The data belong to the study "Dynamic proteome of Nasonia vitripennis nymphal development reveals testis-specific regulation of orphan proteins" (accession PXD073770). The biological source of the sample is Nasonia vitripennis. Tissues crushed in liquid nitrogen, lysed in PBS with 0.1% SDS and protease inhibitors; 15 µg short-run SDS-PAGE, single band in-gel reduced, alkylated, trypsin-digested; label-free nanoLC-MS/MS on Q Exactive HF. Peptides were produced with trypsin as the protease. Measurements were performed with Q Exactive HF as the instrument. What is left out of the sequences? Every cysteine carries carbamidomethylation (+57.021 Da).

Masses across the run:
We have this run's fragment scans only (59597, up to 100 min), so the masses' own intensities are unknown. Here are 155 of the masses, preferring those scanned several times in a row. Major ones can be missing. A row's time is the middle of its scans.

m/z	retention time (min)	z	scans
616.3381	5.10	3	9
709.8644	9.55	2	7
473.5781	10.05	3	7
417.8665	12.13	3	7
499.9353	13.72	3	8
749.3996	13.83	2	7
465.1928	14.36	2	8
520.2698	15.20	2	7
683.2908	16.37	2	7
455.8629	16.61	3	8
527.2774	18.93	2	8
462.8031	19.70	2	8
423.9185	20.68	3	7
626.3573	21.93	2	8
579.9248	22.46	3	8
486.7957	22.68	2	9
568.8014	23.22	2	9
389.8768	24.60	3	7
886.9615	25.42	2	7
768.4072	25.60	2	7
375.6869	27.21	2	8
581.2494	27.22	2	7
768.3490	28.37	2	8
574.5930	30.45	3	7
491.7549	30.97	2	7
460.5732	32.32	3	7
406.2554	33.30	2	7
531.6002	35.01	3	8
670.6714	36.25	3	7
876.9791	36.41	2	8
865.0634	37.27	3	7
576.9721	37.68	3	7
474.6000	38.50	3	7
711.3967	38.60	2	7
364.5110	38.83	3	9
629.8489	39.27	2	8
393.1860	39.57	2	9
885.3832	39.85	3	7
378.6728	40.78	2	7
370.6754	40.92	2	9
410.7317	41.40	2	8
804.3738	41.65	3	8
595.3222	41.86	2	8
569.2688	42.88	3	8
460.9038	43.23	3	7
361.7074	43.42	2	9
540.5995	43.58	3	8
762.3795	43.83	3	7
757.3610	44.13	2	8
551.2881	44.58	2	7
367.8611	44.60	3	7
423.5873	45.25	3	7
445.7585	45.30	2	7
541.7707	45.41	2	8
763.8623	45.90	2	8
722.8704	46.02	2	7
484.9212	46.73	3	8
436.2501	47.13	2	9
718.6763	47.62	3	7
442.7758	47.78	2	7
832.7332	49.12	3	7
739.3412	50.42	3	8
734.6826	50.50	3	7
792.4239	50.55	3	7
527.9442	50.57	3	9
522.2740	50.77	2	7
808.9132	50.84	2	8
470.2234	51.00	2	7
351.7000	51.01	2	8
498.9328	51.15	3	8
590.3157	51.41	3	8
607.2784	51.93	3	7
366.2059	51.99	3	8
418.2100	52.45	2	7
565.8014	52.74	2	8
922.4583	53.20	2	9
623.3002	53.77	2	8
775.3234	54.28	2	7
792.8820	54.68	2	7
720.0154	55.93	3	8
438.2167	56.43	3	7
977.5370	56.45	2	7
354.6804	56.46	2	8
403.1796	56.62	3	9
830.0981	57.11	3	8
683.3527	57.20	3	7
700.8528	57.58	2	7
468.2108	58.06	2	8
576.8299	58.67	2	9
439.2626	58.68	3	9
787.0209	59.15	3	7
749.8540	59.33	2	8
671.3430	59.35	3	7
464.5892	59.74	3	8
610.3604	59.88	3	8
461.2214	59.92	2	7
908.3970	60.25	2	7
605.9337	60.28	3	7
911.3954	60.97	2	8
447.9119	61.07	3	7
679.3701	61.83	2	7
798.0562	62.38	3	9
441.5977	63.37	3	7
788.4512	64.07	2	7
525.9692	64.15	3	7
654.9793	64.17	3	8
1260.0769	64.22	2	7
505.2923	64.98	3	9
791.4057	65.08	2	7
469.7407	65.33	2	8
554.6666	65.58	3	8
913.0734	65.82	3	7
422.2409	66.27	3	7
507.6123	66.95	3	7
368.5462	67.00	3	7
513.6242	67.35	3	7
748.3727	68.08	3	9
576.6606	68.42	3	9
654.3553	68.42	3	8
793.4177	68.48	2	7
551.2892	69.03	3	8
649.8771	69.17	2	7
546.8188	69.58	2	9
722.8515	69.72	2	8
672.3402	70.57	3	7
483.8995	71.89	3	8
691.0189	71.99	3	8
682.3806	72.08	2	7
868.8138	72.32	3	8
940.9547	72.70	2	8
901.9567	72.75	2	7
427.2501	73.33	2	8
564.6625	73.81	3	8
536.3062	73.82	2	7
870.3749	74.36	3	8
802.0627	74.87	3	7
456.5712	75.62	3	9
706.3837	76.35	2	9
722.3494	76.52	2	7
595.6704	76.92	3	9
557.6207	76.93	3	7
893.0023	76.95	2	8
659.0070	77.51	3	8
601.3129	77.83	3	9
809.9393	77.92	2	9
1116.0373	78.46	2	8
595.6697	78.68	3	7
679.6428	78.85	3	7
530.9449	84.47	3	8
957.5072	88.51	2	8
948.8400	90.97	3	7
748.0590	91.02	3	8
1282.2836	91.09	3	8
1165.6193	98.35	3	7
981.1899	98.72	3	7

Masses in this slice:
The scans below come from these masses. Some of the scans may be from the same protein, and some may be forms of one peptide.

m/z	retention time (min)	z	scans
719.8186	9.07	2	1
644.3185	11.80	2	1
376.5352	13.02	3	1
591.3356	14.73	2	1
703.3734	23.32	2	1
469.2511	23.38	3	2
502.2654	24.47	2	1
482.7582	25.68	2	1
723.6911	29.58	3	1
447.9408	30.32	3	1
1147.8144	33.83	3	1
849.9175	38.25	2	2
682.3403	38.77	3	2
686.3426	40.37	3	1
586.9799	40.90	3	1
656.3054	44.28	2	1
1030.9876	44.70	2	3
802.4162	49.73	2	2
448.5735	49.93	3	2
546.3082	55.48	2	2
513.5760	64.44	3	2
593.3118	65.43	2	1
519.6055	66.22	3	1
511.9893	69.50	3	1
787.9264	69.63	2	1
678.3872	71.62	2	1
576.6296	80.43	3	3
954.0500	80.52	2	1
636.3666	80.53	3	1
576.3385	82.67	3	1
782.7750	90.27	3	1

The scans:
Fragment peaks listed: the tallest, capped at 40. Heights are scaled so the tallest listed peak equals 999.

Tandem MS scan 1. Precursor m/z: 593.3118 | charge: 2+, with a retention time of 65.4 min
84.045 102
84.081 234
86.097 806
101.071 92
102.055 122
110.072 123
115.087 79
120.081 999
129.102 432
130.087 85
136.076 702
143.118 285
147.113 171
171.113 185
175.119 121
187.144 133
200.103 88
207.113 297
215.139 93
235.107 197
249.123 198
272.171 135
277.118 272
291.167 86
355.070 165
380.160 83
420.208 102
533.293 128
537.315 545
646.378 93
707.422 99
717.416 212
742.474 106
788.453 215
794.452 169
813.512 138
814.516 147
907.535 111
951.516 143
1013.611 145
Rank 1: FSYAAIIEGSK (0.99)
Fragment matches:
84.045,imm. E-H2O
84.081,imm. K-NH3
86.097,imm. L/I
102.055,imm. E
120.081,imm. F
129.102,y1-H2O
130.087,y1-NH3
136.076,imm. Y
147.113,y1
207.113,a2
235.107,b2
291.167,y3
380.160,b3-H2O
420.208,y4
533.293,y5
646.378,y6
717.416,y7
788.453,y8
951.516,y9

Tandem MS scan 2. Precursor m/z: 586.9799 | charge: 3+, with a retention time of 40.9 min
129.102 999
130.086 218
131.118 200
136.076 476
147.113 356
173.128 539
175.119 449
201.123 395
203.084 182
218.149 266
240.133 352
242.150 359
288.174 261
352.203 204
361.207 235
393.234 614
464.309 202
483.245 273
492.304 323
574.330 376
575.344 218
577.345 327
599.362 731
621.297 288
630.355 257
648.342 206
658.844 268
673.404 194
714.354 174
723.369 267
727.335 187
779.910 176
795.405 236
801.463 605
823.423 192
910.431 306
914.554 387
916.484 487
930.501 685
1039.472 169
Rank 1: LSIEEGTIDTTPAQKR (0.99)
Fragment matches:
173.128,a2
175.119,y1
201.123,b2
599.362,y5
658.844,y12++
714.354,y13-H2O++
723.369,y13++
779.910,y14++
801.463,y7
823.423,y15++
916.484,y8
Another precursor seems to contribute: RVHVTQEDFEMAVAK [z=3] - y1 147.113, y2 218.149, b3 393.234, b4 492.304, y6 648.342, y7 795.405, y8 910.431, y9 1039.472

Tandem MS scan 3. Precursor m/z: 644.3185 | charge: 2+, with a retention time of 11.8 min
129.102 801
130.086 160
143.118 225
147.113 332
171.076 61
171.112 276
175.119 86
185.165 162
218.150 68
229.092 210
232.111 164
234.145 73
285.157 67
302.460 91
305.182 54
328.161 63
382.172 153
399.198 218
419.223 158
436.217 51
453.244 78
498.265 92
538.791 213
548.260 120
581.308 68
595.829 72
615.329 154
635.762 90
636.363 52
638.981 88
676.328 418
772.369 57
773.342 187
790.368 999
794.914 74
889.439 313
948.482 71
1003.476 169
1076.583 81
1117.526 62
Rank 1: VANNVNGAENASK (0.99)
Fragment matches:
129.102,y1-H2O
130.086,y1-NH3
143.118,a2
147.113,y1
171.112,b2
229.092,int. NN
234.145,y2
285.157,b3
305.182,y3
328.161,int. NNV
382.172,b4-NH3
399.198,b4
419.223,y4
436.217,y9-H2O++
498.265,b5
548.260,y5
676.328,y7
772.369,y8-H2O
773.342,y8-NH3
790.368,y8
889.439,y9
1003.476,y10
1117.526,y11

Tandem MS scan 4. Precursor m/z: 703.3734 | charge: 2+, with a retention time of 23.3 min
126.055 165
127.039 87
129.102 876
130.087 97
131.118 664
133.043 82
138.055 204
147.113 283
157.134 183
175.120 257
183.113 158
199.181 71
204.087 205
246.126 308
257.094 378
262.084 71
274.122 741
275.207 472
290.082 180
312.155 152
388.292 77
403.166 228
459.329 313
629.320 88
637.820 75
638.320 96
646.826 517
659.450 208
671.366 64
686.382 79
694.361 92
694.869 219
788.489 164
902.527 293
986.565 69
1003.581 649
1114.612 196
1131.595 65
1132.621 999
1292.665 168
Rank 1: LCETNETVAIKK (0.99)
Fragment matches:
129.102,y1-H2O
130.087,y1-NH3
133.043,imm. C(cam)
147.113,y1
246.126,a2
262.084,int. CE-CO
274.122,b2
275.207,y2
290.082,int. CE
388.292,y3
403.166,b3
459.329,y4
637.820,y11-H2O++
638.320,y11-NH3++
646.826,y11++
659.450,y6
694.361,precursor-H2O++
788.489,y7
902.527,y8
986.565,y9-NH3
1003.581,y9
1114.612,y10-H2O
1132.621,y10
1292.665,y11

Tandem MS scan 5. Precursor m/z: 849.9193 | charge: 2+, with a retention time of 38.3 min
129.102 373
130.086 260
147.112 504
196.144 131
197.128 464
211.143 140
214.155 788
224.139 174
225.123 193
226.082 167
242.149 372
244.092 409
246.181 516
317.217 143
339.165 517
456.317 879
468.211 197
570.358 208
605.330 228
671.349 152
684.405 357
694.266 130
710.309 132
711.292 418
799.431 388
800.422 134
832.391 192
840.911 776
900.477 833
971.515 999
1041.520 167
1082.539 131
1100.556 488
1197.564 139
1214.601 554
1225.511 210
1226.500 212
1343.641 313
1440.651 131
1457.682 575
Rank 1: QLNENEATDNNPIVK (0.99)
Fragment matches:
129.102,y1-H2O
130.086,y1-NH3
147.112,y1
211.143,int. PI
214.155,a2
224.139,b2-H2O
225.123,b2-NH3
226.082,int. NE-H2O
242.149,b2
244.092,int. NE
246.181,y2
339.165,b3-NH3
456.317,y4
468.211,b4-NH3
570.358,y5
684.405,y6
710.309,b6-H2O
711.292,b6-NH3
799.431,y7
840.911,precursor-H2O++
900.477,y8
971.515,y9
1082.539,y10-H2O
1100.556,y10
1197.564,y11-NH3
1214.601,y11
1225.511,b11-H2O
1226.500,b11-NH3
1343.641,y12
1440.651,y13-NH3
1457.682,y13

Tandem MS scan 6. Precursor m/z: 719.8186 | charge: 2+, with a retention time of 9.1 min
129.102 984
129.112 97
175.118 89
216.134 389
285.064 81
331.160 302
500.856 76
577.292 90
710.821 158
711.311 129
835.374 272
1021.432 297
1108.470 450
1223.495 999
Rank 1: SKDSGEEESEVSR (0.99)
Fragment matches:
129.112,imm. R
175.118,y1
216.134,b2
331.160,b3
577.292,y5
835.374,y7
1021.432,y9
1108.470,y10
1223.495,y11

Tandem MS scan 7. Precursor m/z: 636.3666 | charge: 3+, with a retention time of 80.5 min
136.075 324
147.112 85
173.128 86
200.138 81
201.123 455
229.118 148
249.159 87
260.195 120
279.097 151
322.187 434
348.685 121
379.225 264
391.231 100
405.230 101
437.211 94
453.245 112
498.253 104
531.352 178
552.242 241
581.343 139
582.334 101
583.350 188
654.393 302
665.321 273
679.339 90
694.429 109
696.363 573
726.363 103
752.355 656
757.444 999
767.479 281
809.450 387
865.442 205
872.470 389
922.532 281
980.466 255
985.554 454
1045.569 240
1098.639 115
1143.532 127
Rank 1: DIKPQNLLLDPETGILK (0.99)
Fragment matches:
147.112,y1
201.123,a2
229.118,b2
260.195,y2
322.187,y6-NH3++
348.685,b6++
379.225,y7++
405.230,b7++
453.245,int. PQNL
498.253,int. PETGI
531.352,y5
679.339,b6-NH3
696.363,b6
757.444,y7
809.450,b7
872.470,y8
922.532,b8
985.554,y9
1098.639,y10
Another precursor seems to contribute: AKGLGGVAIYDLSLDDFR [z=3] - b2 200.138, y3 437.211, y4 552.242, b8 654.393, y5 665.321, y6 752.355, b9 767.479, y7 865.442, y8 980.466, b11 1045.569, y9 1143.532

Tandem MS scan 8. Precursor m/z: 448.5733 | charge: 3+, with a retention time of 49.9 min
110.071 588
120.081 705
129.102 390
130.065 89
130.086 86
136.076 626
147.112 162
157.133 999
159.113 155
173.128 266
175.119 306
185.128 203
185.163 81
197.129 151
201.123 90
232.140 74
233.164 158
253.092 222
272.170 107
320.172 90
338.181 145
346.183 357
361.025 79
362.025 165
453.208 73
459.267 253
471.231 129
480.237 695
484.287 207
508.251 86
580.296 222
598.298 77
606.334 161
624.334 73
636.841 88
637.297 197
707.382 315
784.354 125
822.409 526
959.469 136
Rank 1: ALSLHDTFINGR (0.99)
Fragment matches:
110.071,imm. H
120.081,imm. F
157.133,a2
173.128,int. LS-CO
175.119,y1
185.128,b2
201.123,int. LS
232.140,y2
253.092,int. HD
320.172,int. SLH-H2O
338.181,int. SLH
346.183,y3
453.208,int. SLHD
459.267,y4
471.231,y8-H2O++
480.237,y8++
580.296,y10++
606.334,y5
636.841,y11++
707.382,y6
822.409,y7
959.469,y8

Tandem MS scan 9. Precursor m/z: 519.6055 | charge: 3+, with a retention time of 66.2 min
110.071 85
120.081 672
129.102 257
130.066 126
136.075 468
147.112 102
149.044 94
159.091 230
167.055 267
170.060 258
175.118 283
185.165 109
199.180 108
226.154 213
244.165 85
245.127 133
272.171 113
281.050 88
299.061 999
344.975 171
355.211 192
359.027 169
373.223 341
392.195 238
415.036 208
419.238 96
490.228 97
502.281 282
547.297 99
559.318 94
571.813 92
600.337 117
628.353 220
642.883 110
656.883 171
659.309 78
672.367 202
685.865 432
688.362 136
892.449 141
Rank 1: WDLLREPLETER (0.90)
Fragment matches:
159.091,imm. W
175.118,y1
419.238,y10+++
571.813,y9++
628.353,y10++
685.865,y11++

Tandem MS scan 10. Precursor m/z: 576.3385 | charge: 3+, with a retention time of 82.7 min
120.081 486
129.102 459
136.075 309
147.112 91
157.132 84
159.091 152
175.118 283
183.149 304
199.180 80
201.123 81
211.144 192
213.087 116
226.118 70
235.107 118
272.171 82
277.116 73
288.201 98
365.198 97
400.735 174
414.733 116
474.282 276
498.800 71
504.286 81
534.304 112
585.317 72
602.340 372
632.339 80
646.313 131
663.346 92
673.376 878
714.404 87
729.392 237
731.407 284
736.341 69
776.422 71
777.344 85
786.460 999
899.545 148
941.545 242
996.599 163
Rank 1: LNKFEVPIIAQWIR (0.99)
Fragment matches:
120.081,imm. F
159.091,imm. W
175.118,y1
183.149,int. PI-CO
211.144,int. PI
277.116,int. FE
288.201,y2
414.733,b7++
474.282,y3
498.800,y8++
585.317,y4-NH3
602.340,y4
632.339,b5
673.376,y5
731.407,b6
786.460,y6
899.545,y7
941.545,b8
996.599,y8

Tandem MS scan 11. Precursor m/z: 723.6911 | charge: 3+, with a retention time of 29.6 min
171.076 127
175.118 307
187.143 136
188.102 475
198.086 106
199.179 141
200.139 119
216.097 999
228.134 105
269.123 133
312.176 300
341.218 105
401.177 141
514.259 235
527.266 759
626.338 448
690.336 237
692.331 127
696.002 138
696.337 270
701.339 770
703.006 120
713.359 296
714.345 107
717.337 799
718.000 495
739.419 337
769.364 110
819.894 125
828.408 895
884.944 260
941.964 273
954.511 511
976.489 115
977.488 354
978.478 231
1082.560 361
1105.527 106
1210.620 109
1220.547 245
Rank 1: NTANITESQQQSQLVSQHR (0.99)
Fragment matches:
175.118,y1
188.102,a2
198.086,b2-H2O
200.139,int. NI-CO
216.097,b2
228.134,int. NI
269.123,b3-H2O
312.176,y2
341.218,int. QLV
401.177,b4
514.259,b5
527.266,y4
626.338,y5
713.359,y12++
739.419,y6
769.364,y13-NH3++
819.894,y14-NH3++
828.408,y14++
884.944,y15++
941.964,y16++
954.511,y8
977.488,y17++
1082.560,y9
1210.620,y10

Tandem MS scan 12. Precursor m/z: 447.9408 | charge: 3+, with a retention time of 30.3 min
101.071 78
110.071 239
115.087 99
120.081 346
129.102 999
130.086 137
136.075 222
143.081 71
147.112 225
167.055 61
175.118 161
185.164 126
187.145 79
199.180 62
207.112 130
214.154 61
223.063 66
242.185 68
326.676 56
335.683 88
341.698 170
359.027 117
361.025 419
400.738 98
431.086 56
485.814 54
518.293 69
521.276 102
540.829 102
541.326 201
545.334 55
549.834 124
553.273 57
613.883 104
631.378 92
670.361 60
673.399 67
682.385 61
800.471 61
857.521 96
Rank 1: KILEQVLNEKK (0.90)
Fragment matches:
101.071,imm. Q
129.102,y1-H2O
130.086,y1-NH3
147.112,y1
242.185,b2
518.293,y4
631.378,y5

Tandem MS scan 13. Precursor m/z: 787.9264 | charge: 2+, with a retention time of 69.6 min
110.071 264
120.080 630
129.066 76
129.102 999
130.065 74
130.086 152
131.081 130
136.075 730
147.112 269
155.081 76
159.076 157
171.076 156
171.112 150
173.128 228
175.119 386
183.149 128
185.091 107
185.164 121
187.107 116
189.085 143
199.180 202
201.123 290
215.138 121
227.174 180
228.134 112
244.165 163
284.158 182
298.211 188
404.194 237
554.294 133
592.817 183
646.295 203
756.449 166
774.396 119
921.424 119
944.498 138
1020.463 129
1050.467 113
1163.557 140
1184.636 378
Rank 1: IIALLETSTVEPCK at M+1 (0.98)
Fragment matches:
129.102,y1-H2O
130.086,y1-NH3
147.112,y1
199.180,a2
227.174,b2
298.211,b3
404.194,y3
921.424,y8
1050.467,y9
1163.557,y10

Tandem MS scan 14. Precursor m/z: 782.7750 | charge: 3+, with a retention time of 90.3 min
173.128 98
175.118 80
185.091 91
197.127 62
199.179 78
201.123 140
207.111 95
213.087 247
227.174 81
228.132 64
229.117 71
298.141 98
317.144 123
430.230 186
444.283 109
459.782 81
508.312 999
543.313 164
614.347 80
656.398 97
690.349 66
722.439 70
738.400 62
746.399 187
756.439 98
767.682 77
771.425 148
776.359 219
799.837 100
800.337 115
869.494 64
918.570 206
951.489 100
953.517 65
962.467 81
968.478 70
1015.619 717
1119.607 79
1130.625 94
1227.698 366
Rank 1: no peptide assigned
A peptide near this m/z would explain some peaks: TSQIILDLSFPDPPVTFTLIK [z=3] - b3 317.144, b4 430.230, b5 543.313, b6 656.398, b7 771.425, y8 918.570, y9 1015.619, y11 1227.698

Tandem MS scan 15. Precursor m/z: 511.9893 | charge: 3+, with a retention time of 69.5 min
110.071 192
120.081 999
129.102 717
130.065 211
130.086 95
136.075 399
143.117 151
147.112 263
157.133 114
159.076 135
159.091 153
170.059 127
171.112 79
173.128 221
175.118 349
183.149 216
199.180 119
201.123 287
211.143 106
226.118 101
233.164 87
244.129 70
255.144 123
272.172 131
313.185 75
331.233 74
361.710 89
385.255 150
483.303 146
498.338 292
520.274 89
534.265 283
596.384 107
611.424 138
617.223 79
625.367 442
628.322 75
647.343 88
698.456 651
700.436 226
Rank 1: ASLKPQPLSLILPR at M+1 (0.99)
Fragment matches:
159.076,b2
175.118,y1
255.144,y2-NH3
272.172,y2
313.185,b6++
361.710,b7++
385.255,y3
498.338,y4
611.424,y5
625.367,b6
698.456,y6

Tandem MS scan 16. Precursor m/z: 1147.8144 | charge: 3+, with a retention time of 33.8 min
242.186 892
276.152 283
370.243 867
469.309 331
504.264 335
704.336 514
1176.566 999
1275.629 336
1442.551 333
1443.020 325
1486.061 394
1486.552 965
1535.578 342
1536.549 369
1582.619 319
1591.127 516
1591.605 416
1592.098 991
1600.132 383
Rank 1: LKQVSADDEDDDDEDDDDEVTNEKAEVEEK at M+2 (0.90)
Fragment matches:
242.186,b2
276.152,y2
370.243,b3
469.309,b4
504.264,y4
704.336,y6
1176.566,y10
1275.629,y11
1442.551,y25++
1486.061,y26++
1486.552,y26++ isotope
1535.578,y27++
1582.619,b28++
1591.127,y28-NH3++

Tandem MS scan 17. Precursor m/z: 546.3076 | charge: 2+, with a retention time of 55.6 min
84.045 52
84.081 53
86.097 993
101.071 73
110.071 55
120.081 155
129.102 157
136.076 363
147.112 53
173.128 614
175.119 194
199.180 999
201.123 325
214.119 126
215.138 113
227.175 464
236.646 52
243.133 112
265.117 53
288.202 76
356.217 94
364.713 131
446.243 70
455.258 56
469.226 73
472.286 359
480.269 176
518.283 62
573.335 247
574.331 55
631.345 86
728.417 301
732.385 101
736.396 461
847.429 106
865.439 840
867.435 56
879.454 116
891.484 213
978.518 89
Rank 1: LLEYTPSLR (0.99)
Fragment matches:
84.045,imm. E-H2O
86.097,imm. L/I
136.076,imm. Y
173.128,int. SL-CO
175.119,y1
199.180,a2
201.123,int. SL
215.138,int. LE-CO
227.175,b2
236.646,y4++
243.133,int. LE
265.117,int. YT
288.202,y2
356.217,b3
455.258,y4-NH3
472.286,y4
573.335,y5
736.396,y6
847.429,y7-H2O
865.439,y7
978.518,y8

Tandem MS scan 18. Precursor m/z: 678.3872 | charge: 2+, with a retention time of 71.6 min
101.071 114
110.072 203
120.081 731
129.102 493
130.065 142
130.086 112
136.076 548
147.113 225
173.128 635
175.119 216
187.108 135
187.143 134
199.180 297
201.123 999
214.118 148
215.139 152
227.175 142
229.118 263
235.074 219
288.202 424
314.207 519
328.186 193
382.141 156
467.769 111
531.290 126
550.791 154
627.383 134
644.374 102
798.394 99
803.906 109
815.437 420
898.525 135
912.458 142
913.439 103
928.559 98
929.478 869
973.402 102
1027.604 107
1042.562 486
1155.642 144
Rank 1: SLLLNGNLQDLR (0.99)
Fragment matches:
101.071,imm. Q
173.128,a2
175.119,y1
199.180,int. LL-CO
201.123,b2
227.175,int. LL
229.118,int. DL
288.202,y2
314.207,b3
531.290,y4
644.374,y5
815.437,y7
912.458,y8-NH3
929.478,y8
1042.562,y9
1155.642,y10

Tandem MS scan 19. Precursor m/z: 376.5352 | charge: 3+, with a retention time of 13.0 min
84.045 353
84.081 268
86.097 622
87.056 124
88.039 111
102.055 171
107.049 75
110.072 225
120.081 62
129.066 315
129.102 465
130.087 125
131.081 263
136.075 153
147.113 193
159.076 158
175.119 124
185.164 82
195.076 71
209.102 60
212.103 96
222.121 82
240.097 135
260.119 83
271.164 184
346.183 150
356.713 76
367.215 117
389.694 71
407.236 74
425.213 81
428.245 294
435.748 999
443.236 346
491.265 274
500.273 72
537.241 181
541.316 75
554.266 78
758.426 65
Rank 1: EQGTRLPNGR (0.99)
Fragment matches:
84.045,imm. E-H2O
86.097,imm. L/I
87.056,imm. N
102.055,a1
131.081,int. GT-CO
159.076,int. GT
175.119,y1
212.103,int. PN
222.121,y4++
240.097,b2-H2O
346.183,y3
356.713,y6++
407.236,y7++
435.748,y8++
443.236,y4
491.265,y9-NH3++
554.266,b5-H2O

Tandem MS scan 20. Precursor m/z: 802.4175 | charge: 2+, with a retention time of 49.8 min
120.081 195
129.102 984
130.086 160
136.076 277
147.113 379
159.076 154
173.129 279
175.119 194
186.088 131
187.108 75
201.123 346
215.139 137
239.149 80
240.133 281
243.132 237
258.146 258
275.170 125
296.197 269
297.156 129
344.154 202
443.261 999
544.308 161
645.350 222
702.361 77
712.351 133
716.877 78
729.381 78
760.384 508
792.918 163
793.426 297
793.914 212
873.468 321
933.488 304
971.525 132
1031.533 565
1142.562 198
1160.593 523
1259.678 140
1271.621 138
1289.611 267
Rank 1: LSIEEGTIDTTPAQK at M+1 (0.99)
Fragment matches:
129.102,y1-H2O
130.086,y1-NH3
147.113,y1
159.076,int. GT
173.129,a2
201.123,b2
215.139,int. TI
243.132,int. IE
258.146,y2-NH3
275.170,y2
296.197,b3-H2O
297.156,int. PAQ
443.261,y4
544.308,y5
645.350,y6
712.351,b7-H2O
760.384,y7
792.918,precursor-H2O++
793.426,precursor-H2O++ isotope
873.468,y8
1031.533,y10
1142.562,b11-H2O
1160.593,y11
1271.621,y12-H2O
1289.611,y12

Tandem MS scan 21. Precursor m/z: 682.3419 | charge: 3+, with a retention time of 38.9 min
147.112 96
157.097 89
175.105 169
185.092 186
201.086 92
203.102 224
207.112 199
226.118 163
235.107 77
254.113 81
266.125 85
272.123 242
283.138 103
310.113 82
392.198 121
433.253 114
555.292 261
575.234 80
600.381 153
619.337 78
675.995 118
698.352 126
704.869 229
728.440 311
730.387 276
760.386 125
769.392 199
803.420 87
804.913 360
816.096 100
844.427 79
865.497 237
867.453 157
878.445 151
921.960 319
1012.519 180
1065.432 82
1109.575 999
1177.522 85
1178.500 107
Rank 1: TTSFAEGNKPPANPQLGGMK (0.99)
Fragment matches:
147.112,y1
175.105,a2
185.092,b2-H2O
201.086,int. AE
203.102,b2
207.112,int. SF-CO
226.118,int. PQ
235.107,int. SF
272.123,b3-H2O
283.138,int. PAN
392.198,y4
555.292,y11++
619.337,y12++
704.869,y14++
730.387,y7
760.386,y15-H2O++
769.392,y15++
804.913,y16++
844.427,y8
878.445,y17++
921.960,y18++
1012.519,y10
1109.575,y11

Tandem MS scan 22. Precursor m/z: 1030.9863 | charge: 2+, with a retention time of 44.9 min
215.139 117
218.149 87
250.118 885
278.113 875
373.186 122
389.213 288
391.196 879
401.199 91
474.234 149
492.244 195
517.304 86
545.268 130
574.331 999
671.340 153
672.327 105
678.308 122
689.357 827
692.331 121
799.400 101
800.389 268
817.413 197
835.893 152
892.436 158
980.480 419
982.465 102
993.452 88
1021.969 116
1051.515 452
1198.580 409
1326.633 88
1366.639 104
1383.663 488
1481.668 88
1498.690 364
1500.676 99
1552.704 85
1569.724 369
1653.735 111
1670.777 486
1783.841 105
Rank 1: unidentified

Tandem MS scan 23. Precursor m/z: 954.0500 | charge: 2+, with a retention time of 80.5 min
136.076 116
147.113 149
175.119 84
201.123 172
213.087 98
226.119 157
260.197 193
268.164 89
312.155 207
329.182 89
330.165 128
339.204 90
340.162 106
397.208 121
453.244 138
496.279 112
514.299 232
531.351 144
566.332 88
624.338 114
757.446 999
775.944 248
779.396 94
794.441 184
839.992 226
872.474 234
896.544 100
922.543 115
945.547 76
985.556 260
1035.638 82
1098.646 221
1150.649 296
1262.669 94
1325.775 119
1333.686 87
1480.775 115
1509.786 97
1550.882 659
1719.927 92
The same neutral mass as scan 7, in a different charge state and at about the same time. Recurring here: scan 7's b8, y1, y2, y5, y7, y8, y9 and y10.
Rank 1: DIKPQNLLLDPETGILK (0.99)
Fragment matches:
147.113,y1
201.123,a2
213.087,int. DP
226.119,int. PQ
260.197,y2
339.204,b3-H2O
340.162,int. PQN
453.244,int. PQNL
531.351,y5
566.332,int. PQNLL
757.446,y7
775.944,y14++
839.992,y15++
872.474,y8
896.544,y16++
922.543,b8
945.547,precursor-NH3++
985.556,y9
1098.646,y10
1150.649,b10
1325.775,y12
1550.882,y14

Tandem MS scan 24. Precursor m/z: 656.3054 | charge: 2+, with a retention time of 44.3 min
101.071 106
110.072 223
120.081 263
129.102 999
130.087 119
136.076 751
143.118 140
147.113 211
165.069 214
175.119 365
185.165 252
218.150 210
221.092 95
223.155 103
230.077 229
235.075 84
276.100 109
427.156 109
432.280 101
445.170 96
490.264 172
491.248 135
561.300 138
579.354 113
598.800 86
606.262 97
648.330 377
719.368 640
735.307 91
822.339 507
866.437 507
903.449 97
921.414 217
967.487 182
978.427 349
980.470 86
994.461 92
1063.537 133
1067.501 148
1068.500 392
Rank 1: GLYGVSEDCVGR (0.98)
Fragment matches:
136.076,imm. Y
143.118,a2
175.119,y1
490.264,b5
606.262,y5
735.307,y6
822.339,y7
921.414,y8
978.427,y9
Another precursor seems to contribute: DNNTFASASLDR [z=2] - b2 230.077, b4 445.170, y5 561.300, y6 648.330, y7 719.368, y8 866.437, y9 967.487

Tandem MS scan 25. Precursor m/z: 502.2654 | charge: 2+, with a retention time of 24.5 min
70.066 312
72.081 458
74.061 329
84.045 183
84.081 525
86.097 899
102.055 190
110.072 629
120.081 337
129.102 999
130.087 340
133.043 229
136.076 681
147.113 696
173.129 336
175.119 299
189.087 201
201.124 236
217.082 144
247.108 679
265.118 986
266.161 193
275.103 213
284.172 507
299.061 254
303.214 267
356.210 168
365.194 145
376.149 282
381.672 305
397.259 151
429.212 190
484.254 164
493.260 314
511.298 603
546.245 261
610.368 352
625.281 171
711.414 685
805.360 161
Rank 1: EYTVNLHK (0.99)
Fragment matches:
72.081,imm. V
74.061,imm. T
84.045,imm. E-H2O
84.081,imm. K-NH3
86.097,imm. L/I
102.055,a1
110.072,imm. H
129.102,y1-H2O
130.087,y1-NH3
136.076,imm. Y
147.113,y1
173.129,int. TV-CO
201.124,int. TV
265.118,a2
266.161,y2-H2O
275.103,b2-H2O
284.172,y2
356.210,y6++
365.194,int. NLH
376.149,b3-H2O
397.259,y3
429.212,b7++
493.260,precursor-H2O++
511.298,y4
610.368,y5
711.414,y6

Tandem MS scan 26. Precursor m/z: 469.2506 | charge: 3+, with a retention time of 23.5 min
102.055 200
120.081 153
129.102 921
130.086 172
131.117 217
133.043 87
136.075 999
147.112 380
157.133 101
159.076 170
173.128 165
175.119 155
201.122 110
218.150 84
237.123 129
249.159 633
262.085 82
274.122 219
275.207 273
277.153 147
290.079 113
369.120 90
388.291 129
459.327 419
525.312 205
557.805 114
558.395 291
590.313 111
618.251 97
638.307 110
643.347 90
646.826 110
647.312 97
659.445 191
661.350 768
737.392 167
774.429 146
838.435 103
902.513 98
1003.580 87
The same neutral mass as scan 4, at another charge and at about the same time. The peaks in common include scan 4's y1, y2, y3, y4, y6, y8, y9 and y11++.
Rank 1: LCETNETVAIKK (0.99)
Fragment matches:
102.055,imm. E
129.102,y1-H2O
130.086,y1-NH3
133.043,imm. C(cam)
147.112,y1
274.122,b2
275.207,y2
388.291,y3
459.327,y4
557.805,y10-H2O++
558.395,y5
618.251,b5
638.307,y11-NH3++
646.826,y11++
659.445,y6
902.513,y8
1003.580,y9

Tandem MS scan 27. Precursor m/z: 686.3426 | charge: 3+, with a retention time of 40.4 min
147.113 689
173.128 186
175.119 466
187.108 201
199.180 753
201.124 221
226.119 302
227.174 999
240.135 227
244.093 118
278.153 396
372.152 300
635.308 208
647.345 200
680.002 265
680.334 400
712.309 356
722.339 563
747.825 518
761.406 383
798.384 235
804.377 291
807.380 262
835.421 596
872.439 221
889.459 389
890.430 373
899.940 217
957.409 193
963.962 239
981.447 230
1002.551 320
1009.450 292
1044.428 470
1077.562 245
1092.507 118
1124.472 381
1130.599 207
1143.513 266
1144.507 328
Rank 1: KEEGNFSSVNKLSVEEMK at M+2 (0.90)
Fragment matches:
147.113,y1
240.135,b2-H2O
278.153,y2
635.308,y5
680.002,precursor-NH3+++
680.334,precursor-NH3+++ isotope
722.339,y6
835.421,y7
890.430,y16-H2O++
963.962,y17++
1077.562,y9
1092.507,b10

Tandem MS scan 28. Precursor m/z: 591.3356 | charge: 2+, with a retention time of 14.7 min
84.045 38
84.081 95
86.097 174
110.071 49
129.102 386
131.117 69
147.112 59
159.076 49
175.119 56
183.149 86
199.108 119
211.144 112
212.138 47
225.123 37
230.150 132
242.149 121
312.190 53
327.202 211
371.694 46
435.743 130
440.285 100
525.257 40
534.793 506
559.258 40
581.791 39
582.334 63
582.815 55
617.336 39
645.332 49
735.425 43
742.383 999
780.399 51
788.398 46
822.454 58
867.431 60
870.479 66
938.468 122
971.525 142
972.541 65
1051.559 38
Rank 1: IPTKPGTNTPR (0.99)
Fragment matches:
84.081,imm. K-NH3
86.097,imm. L/I
159.076,int. GT
175.119,y1
183.149,a2
199.108,int. PT
211.144,b2
212.138,int. TK-H2O
230.150,int. TK
312.190,b3
327.202,int. PTK
371.694,y7++
435.743,y8++
440.285,b4
534.793,y10++
582.334,precursor-H2O++
645.332,y6
742.383,y7
870.479,y8
971.525,y9
1051.559,y10-NH3
Another precursor seems to contribute: LQASYAGDKAR [z=2] - b2 242.149, y6 617.336, y7 780.399, y8 867.431, y9 938.468

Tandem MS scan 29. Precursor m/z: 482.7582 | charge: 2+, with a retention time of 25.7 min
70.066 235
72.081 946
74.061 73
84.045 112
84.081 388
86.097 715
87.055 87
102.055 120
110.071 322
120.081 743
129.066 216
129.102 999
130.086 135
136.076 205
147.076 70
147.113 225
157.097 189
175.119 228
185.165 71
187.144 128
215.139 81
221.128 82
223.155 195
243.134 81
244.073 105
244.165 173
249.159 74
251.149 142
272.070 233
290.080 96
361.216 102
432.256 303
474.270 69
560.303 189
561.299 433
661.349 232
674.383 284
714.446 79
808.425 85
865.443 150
Rank 1: VGFTTTNPK (0.99)
Fragment matches:
70.066,imm. P
72.081,imm. V
74.061,imm. T
84.081,imm. K-NH3
87.055,imm. N
120.081,imm. F
129.102,a2
130.086,y1-NH3
147.113,y1
157.097,b2
221.128,y4-H2O++
244.165,y2
560.303,y5
661.349,y6
808.425,y7
865.443,y8
Another precursor seems to contribute: ECLEASVR [z=2] - y1 175.119, b2 290.080, y3 361.216, y4 432.256, y5 561.299, y6 674.383

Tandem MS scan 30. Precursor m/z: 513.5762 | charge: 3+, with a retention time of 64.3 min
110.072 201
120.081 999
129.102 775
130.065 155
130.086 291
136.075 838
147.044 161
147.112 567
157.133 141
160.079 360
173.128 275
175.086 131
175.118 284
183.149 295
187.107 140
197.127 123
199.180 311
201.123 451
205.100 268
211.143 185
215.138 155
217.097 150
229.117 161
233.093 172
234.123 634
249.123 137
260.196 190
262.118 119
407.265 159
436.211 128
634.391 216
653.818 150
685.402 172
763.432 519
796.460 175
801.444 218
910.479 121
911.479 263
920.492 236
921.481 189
Rank 1: MTPLEACAHSFFK (0.60)
Fragment matches:
110.072,imm. H
120.081,imm. F
129.102,y1-H2O
130.086,y1-NH3
147.112,y1
205.100,a2
233.093,b2
436.211,y11+++
653.818,y11++

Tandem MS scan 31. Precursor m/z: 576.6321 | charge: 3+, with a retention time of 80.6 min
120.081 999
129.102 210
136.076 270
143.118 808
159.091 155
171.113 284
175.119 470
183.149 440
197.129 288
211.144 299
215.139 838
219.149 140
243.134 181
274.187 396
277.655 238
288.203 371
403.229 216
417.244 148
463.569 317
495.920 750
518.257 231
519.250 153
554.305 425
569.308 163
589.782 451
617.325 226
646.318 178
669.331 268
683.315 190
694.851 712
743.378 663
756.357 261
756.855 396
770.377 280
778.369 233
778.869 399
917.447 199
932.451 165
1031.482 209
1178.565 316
Rank 1: ELPPLFNFTDHELR (0.99)
Fragment matches:
120.081,imm. F
175.119,y1
183.149,int. LP-CO
211.144,int. LP
215.139,a2
243.134,b2
277.655,y4++
288.203,y2
417.244,y3
463.569,y11+++
495.920,y12+++
554.305,y4
569.308,int. PPLFN
589.782,y9++
646.318,y10++
669.331,y5
694.851,y11++
743.378,y12++
770.377,y6
917.447,y7
1031.482,y8
1178.565,y9

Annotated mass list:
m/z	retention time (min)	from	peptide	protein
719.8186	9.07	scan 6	SKDSGEEESEVSR	RRM domain-containing protein (A0A7M7H1Y0)
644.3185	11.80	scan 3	VANNVNGAENASK	RRM domain-containing protein (A0A7M7H1Y0)
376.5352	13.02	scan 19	EQGTRLPNGR	Protein kinase domain-containing protein (A0A7M7ISP3)
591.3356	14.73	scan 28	IPTKPGTNTPR	RRM domain-containing protein (A0A7M7H1Y0)
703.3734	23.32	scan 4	LCETNETVAIKK	Protein kinase domain-containing protein (A0A7M7ISP3)
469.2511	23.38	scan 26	LCETNETVAIKK	Protein kinase domain-containing protein (A0A7M7ISP3)
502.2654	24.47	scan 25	EYTVNLHK	Large ribosomal subunit protein eL31 (A0A7M7H4W1)
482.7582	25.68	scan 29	VGFTTTNPK	Neurexin-4 (A0A7M7Q7P0)
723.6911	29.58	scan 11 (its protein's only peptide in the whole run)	NTANITESQQQSQLVSQHR	TATA-binding protein-associated factor 172 (A0A7M7H3F1) (rests on one peptide)
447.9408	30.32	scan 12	KILEQVLNEKK	RRM domain-containing protein (A0A7M7H1Y0)
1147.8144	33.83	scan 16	LKQVSADDEDDDDEDDDDEVTNEKAEVEEK at M+2	RRM domain-containing protein (A0A7M7H1Y0)
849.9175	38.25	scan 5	QLNENEATDNNPIVK	RRM domain-containing protein (A0A7M7H1Y0)
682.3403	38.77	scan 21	TTSFAEGNKPPANPQLGGMK	Protein kinase domain-containing protein (A0A7M7ISP3)
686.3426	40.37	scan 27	KEEGNFSSVNKLSVEEMK at M+2	RRM domain-containing protein (A0A7M7H1Y0)
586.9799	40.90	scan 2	LSIEEGTIDTTPAQKR	RRM domain-containing protein (A0A7M7H1Y0)
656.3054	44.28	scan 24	GLYGVSEDCVGR	Neurexin-4 (A0A7M7Q7P0)
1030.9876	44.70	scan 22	unassigned	-
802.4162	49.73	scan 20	LSIEEGTIDTTPAQK at M+1	RRM domain-containing protein (A0A7M7H1Y0)
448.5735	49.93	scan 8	ALSLHDTFINGR	RRM domain-containing protein (A0A7M7H1Y0)
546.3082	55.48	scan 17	LLEYTPSLR	Protein kinase domain-containing protein (A0A7M7ISP3)
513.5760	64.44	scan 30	MTPLEACAHSFFK (uncertain)	Protein kinase domain-containing protein (A0A7M7ISP3), if the peptide is right
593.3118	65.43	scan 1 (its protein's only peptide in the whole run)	FSYAAIIEGSK	protein-tyrosine-phosphatase (A0A7M7Q5L3) (rests on one peptide)
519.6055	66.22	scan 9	WDLLREPLETER	Neurexin-4 (A0A7M7Q7P0)
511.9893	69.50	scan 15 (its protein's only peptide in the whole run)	ASLKPQPLSLILPR at M+1	TATA-binding protein-associated factor 172 (A0A7M7H3F1) (rests on one peptide)
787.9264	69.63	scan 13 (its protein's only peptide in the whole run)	IIALLETSTVEPCK at M+1	TATA-binding protein-associated factor 172 (A0A7M7H3F1) (rests on one peptide)
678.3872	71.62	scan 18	SLLLNGNLQDLR	Neurexin-4 (A0A7M7Q7P0)
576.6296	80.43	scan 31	ELPPLFNFTDHELR	Protein kinase domain-containing protein (A0A7M7ISP3)
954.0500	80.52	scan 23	DIKPQNLLLDPETGILK	Protein kinase domain-containing protein (A0A7M7ISP3)
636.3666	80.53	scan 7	DIKPQNLLLDPETGILK	Protein kinase domain-containing protein (A0A7M7ISP3)
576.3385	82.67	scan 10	LNKFEVPIIAQWIR	Neurexin-4 (A0A7M7Q7P0)
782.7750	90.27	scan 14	unassigned	-

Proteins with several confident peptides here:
- Scans 2, 3, 5, 6, 8, 12, 16, 20, 27 and 28: 10 peptides of RRM domain-containing protein (A0A7M7H1Y0). These scans cover residues 9-23, 56-68, 136-153, 180-195, 274-286, 289-299, 375-404, 476-486 and 502-513 of its 573 residues.
- Scans 4, 7, 17, 19, 21, 23, 26 and 31: 6 peptides of Protein kinase domain-containing protein (100117808, A0A7M7ISP3). These scans cover residues 7-26, 94-105, 213-229, 352-360 and 377-400 of its 477 residues. Scan 30 may belong here too.
- Scans 9, 10, 18, 24 and 29: 5 peptides of Neurexin-4 (A0A7M7Q7P0). These scans cover residues 137-150, 186-197, 922-933, 939-950 and 1015-1023 of its 1269 residues.
- Scans 11, 13 and 15: 3 peptides of TATA-binding protein-associated factor 172 (A0A7M7H3F1). These scans cover residues 543-556, 1206-1219 and 1689-1707 of its 1922 residues.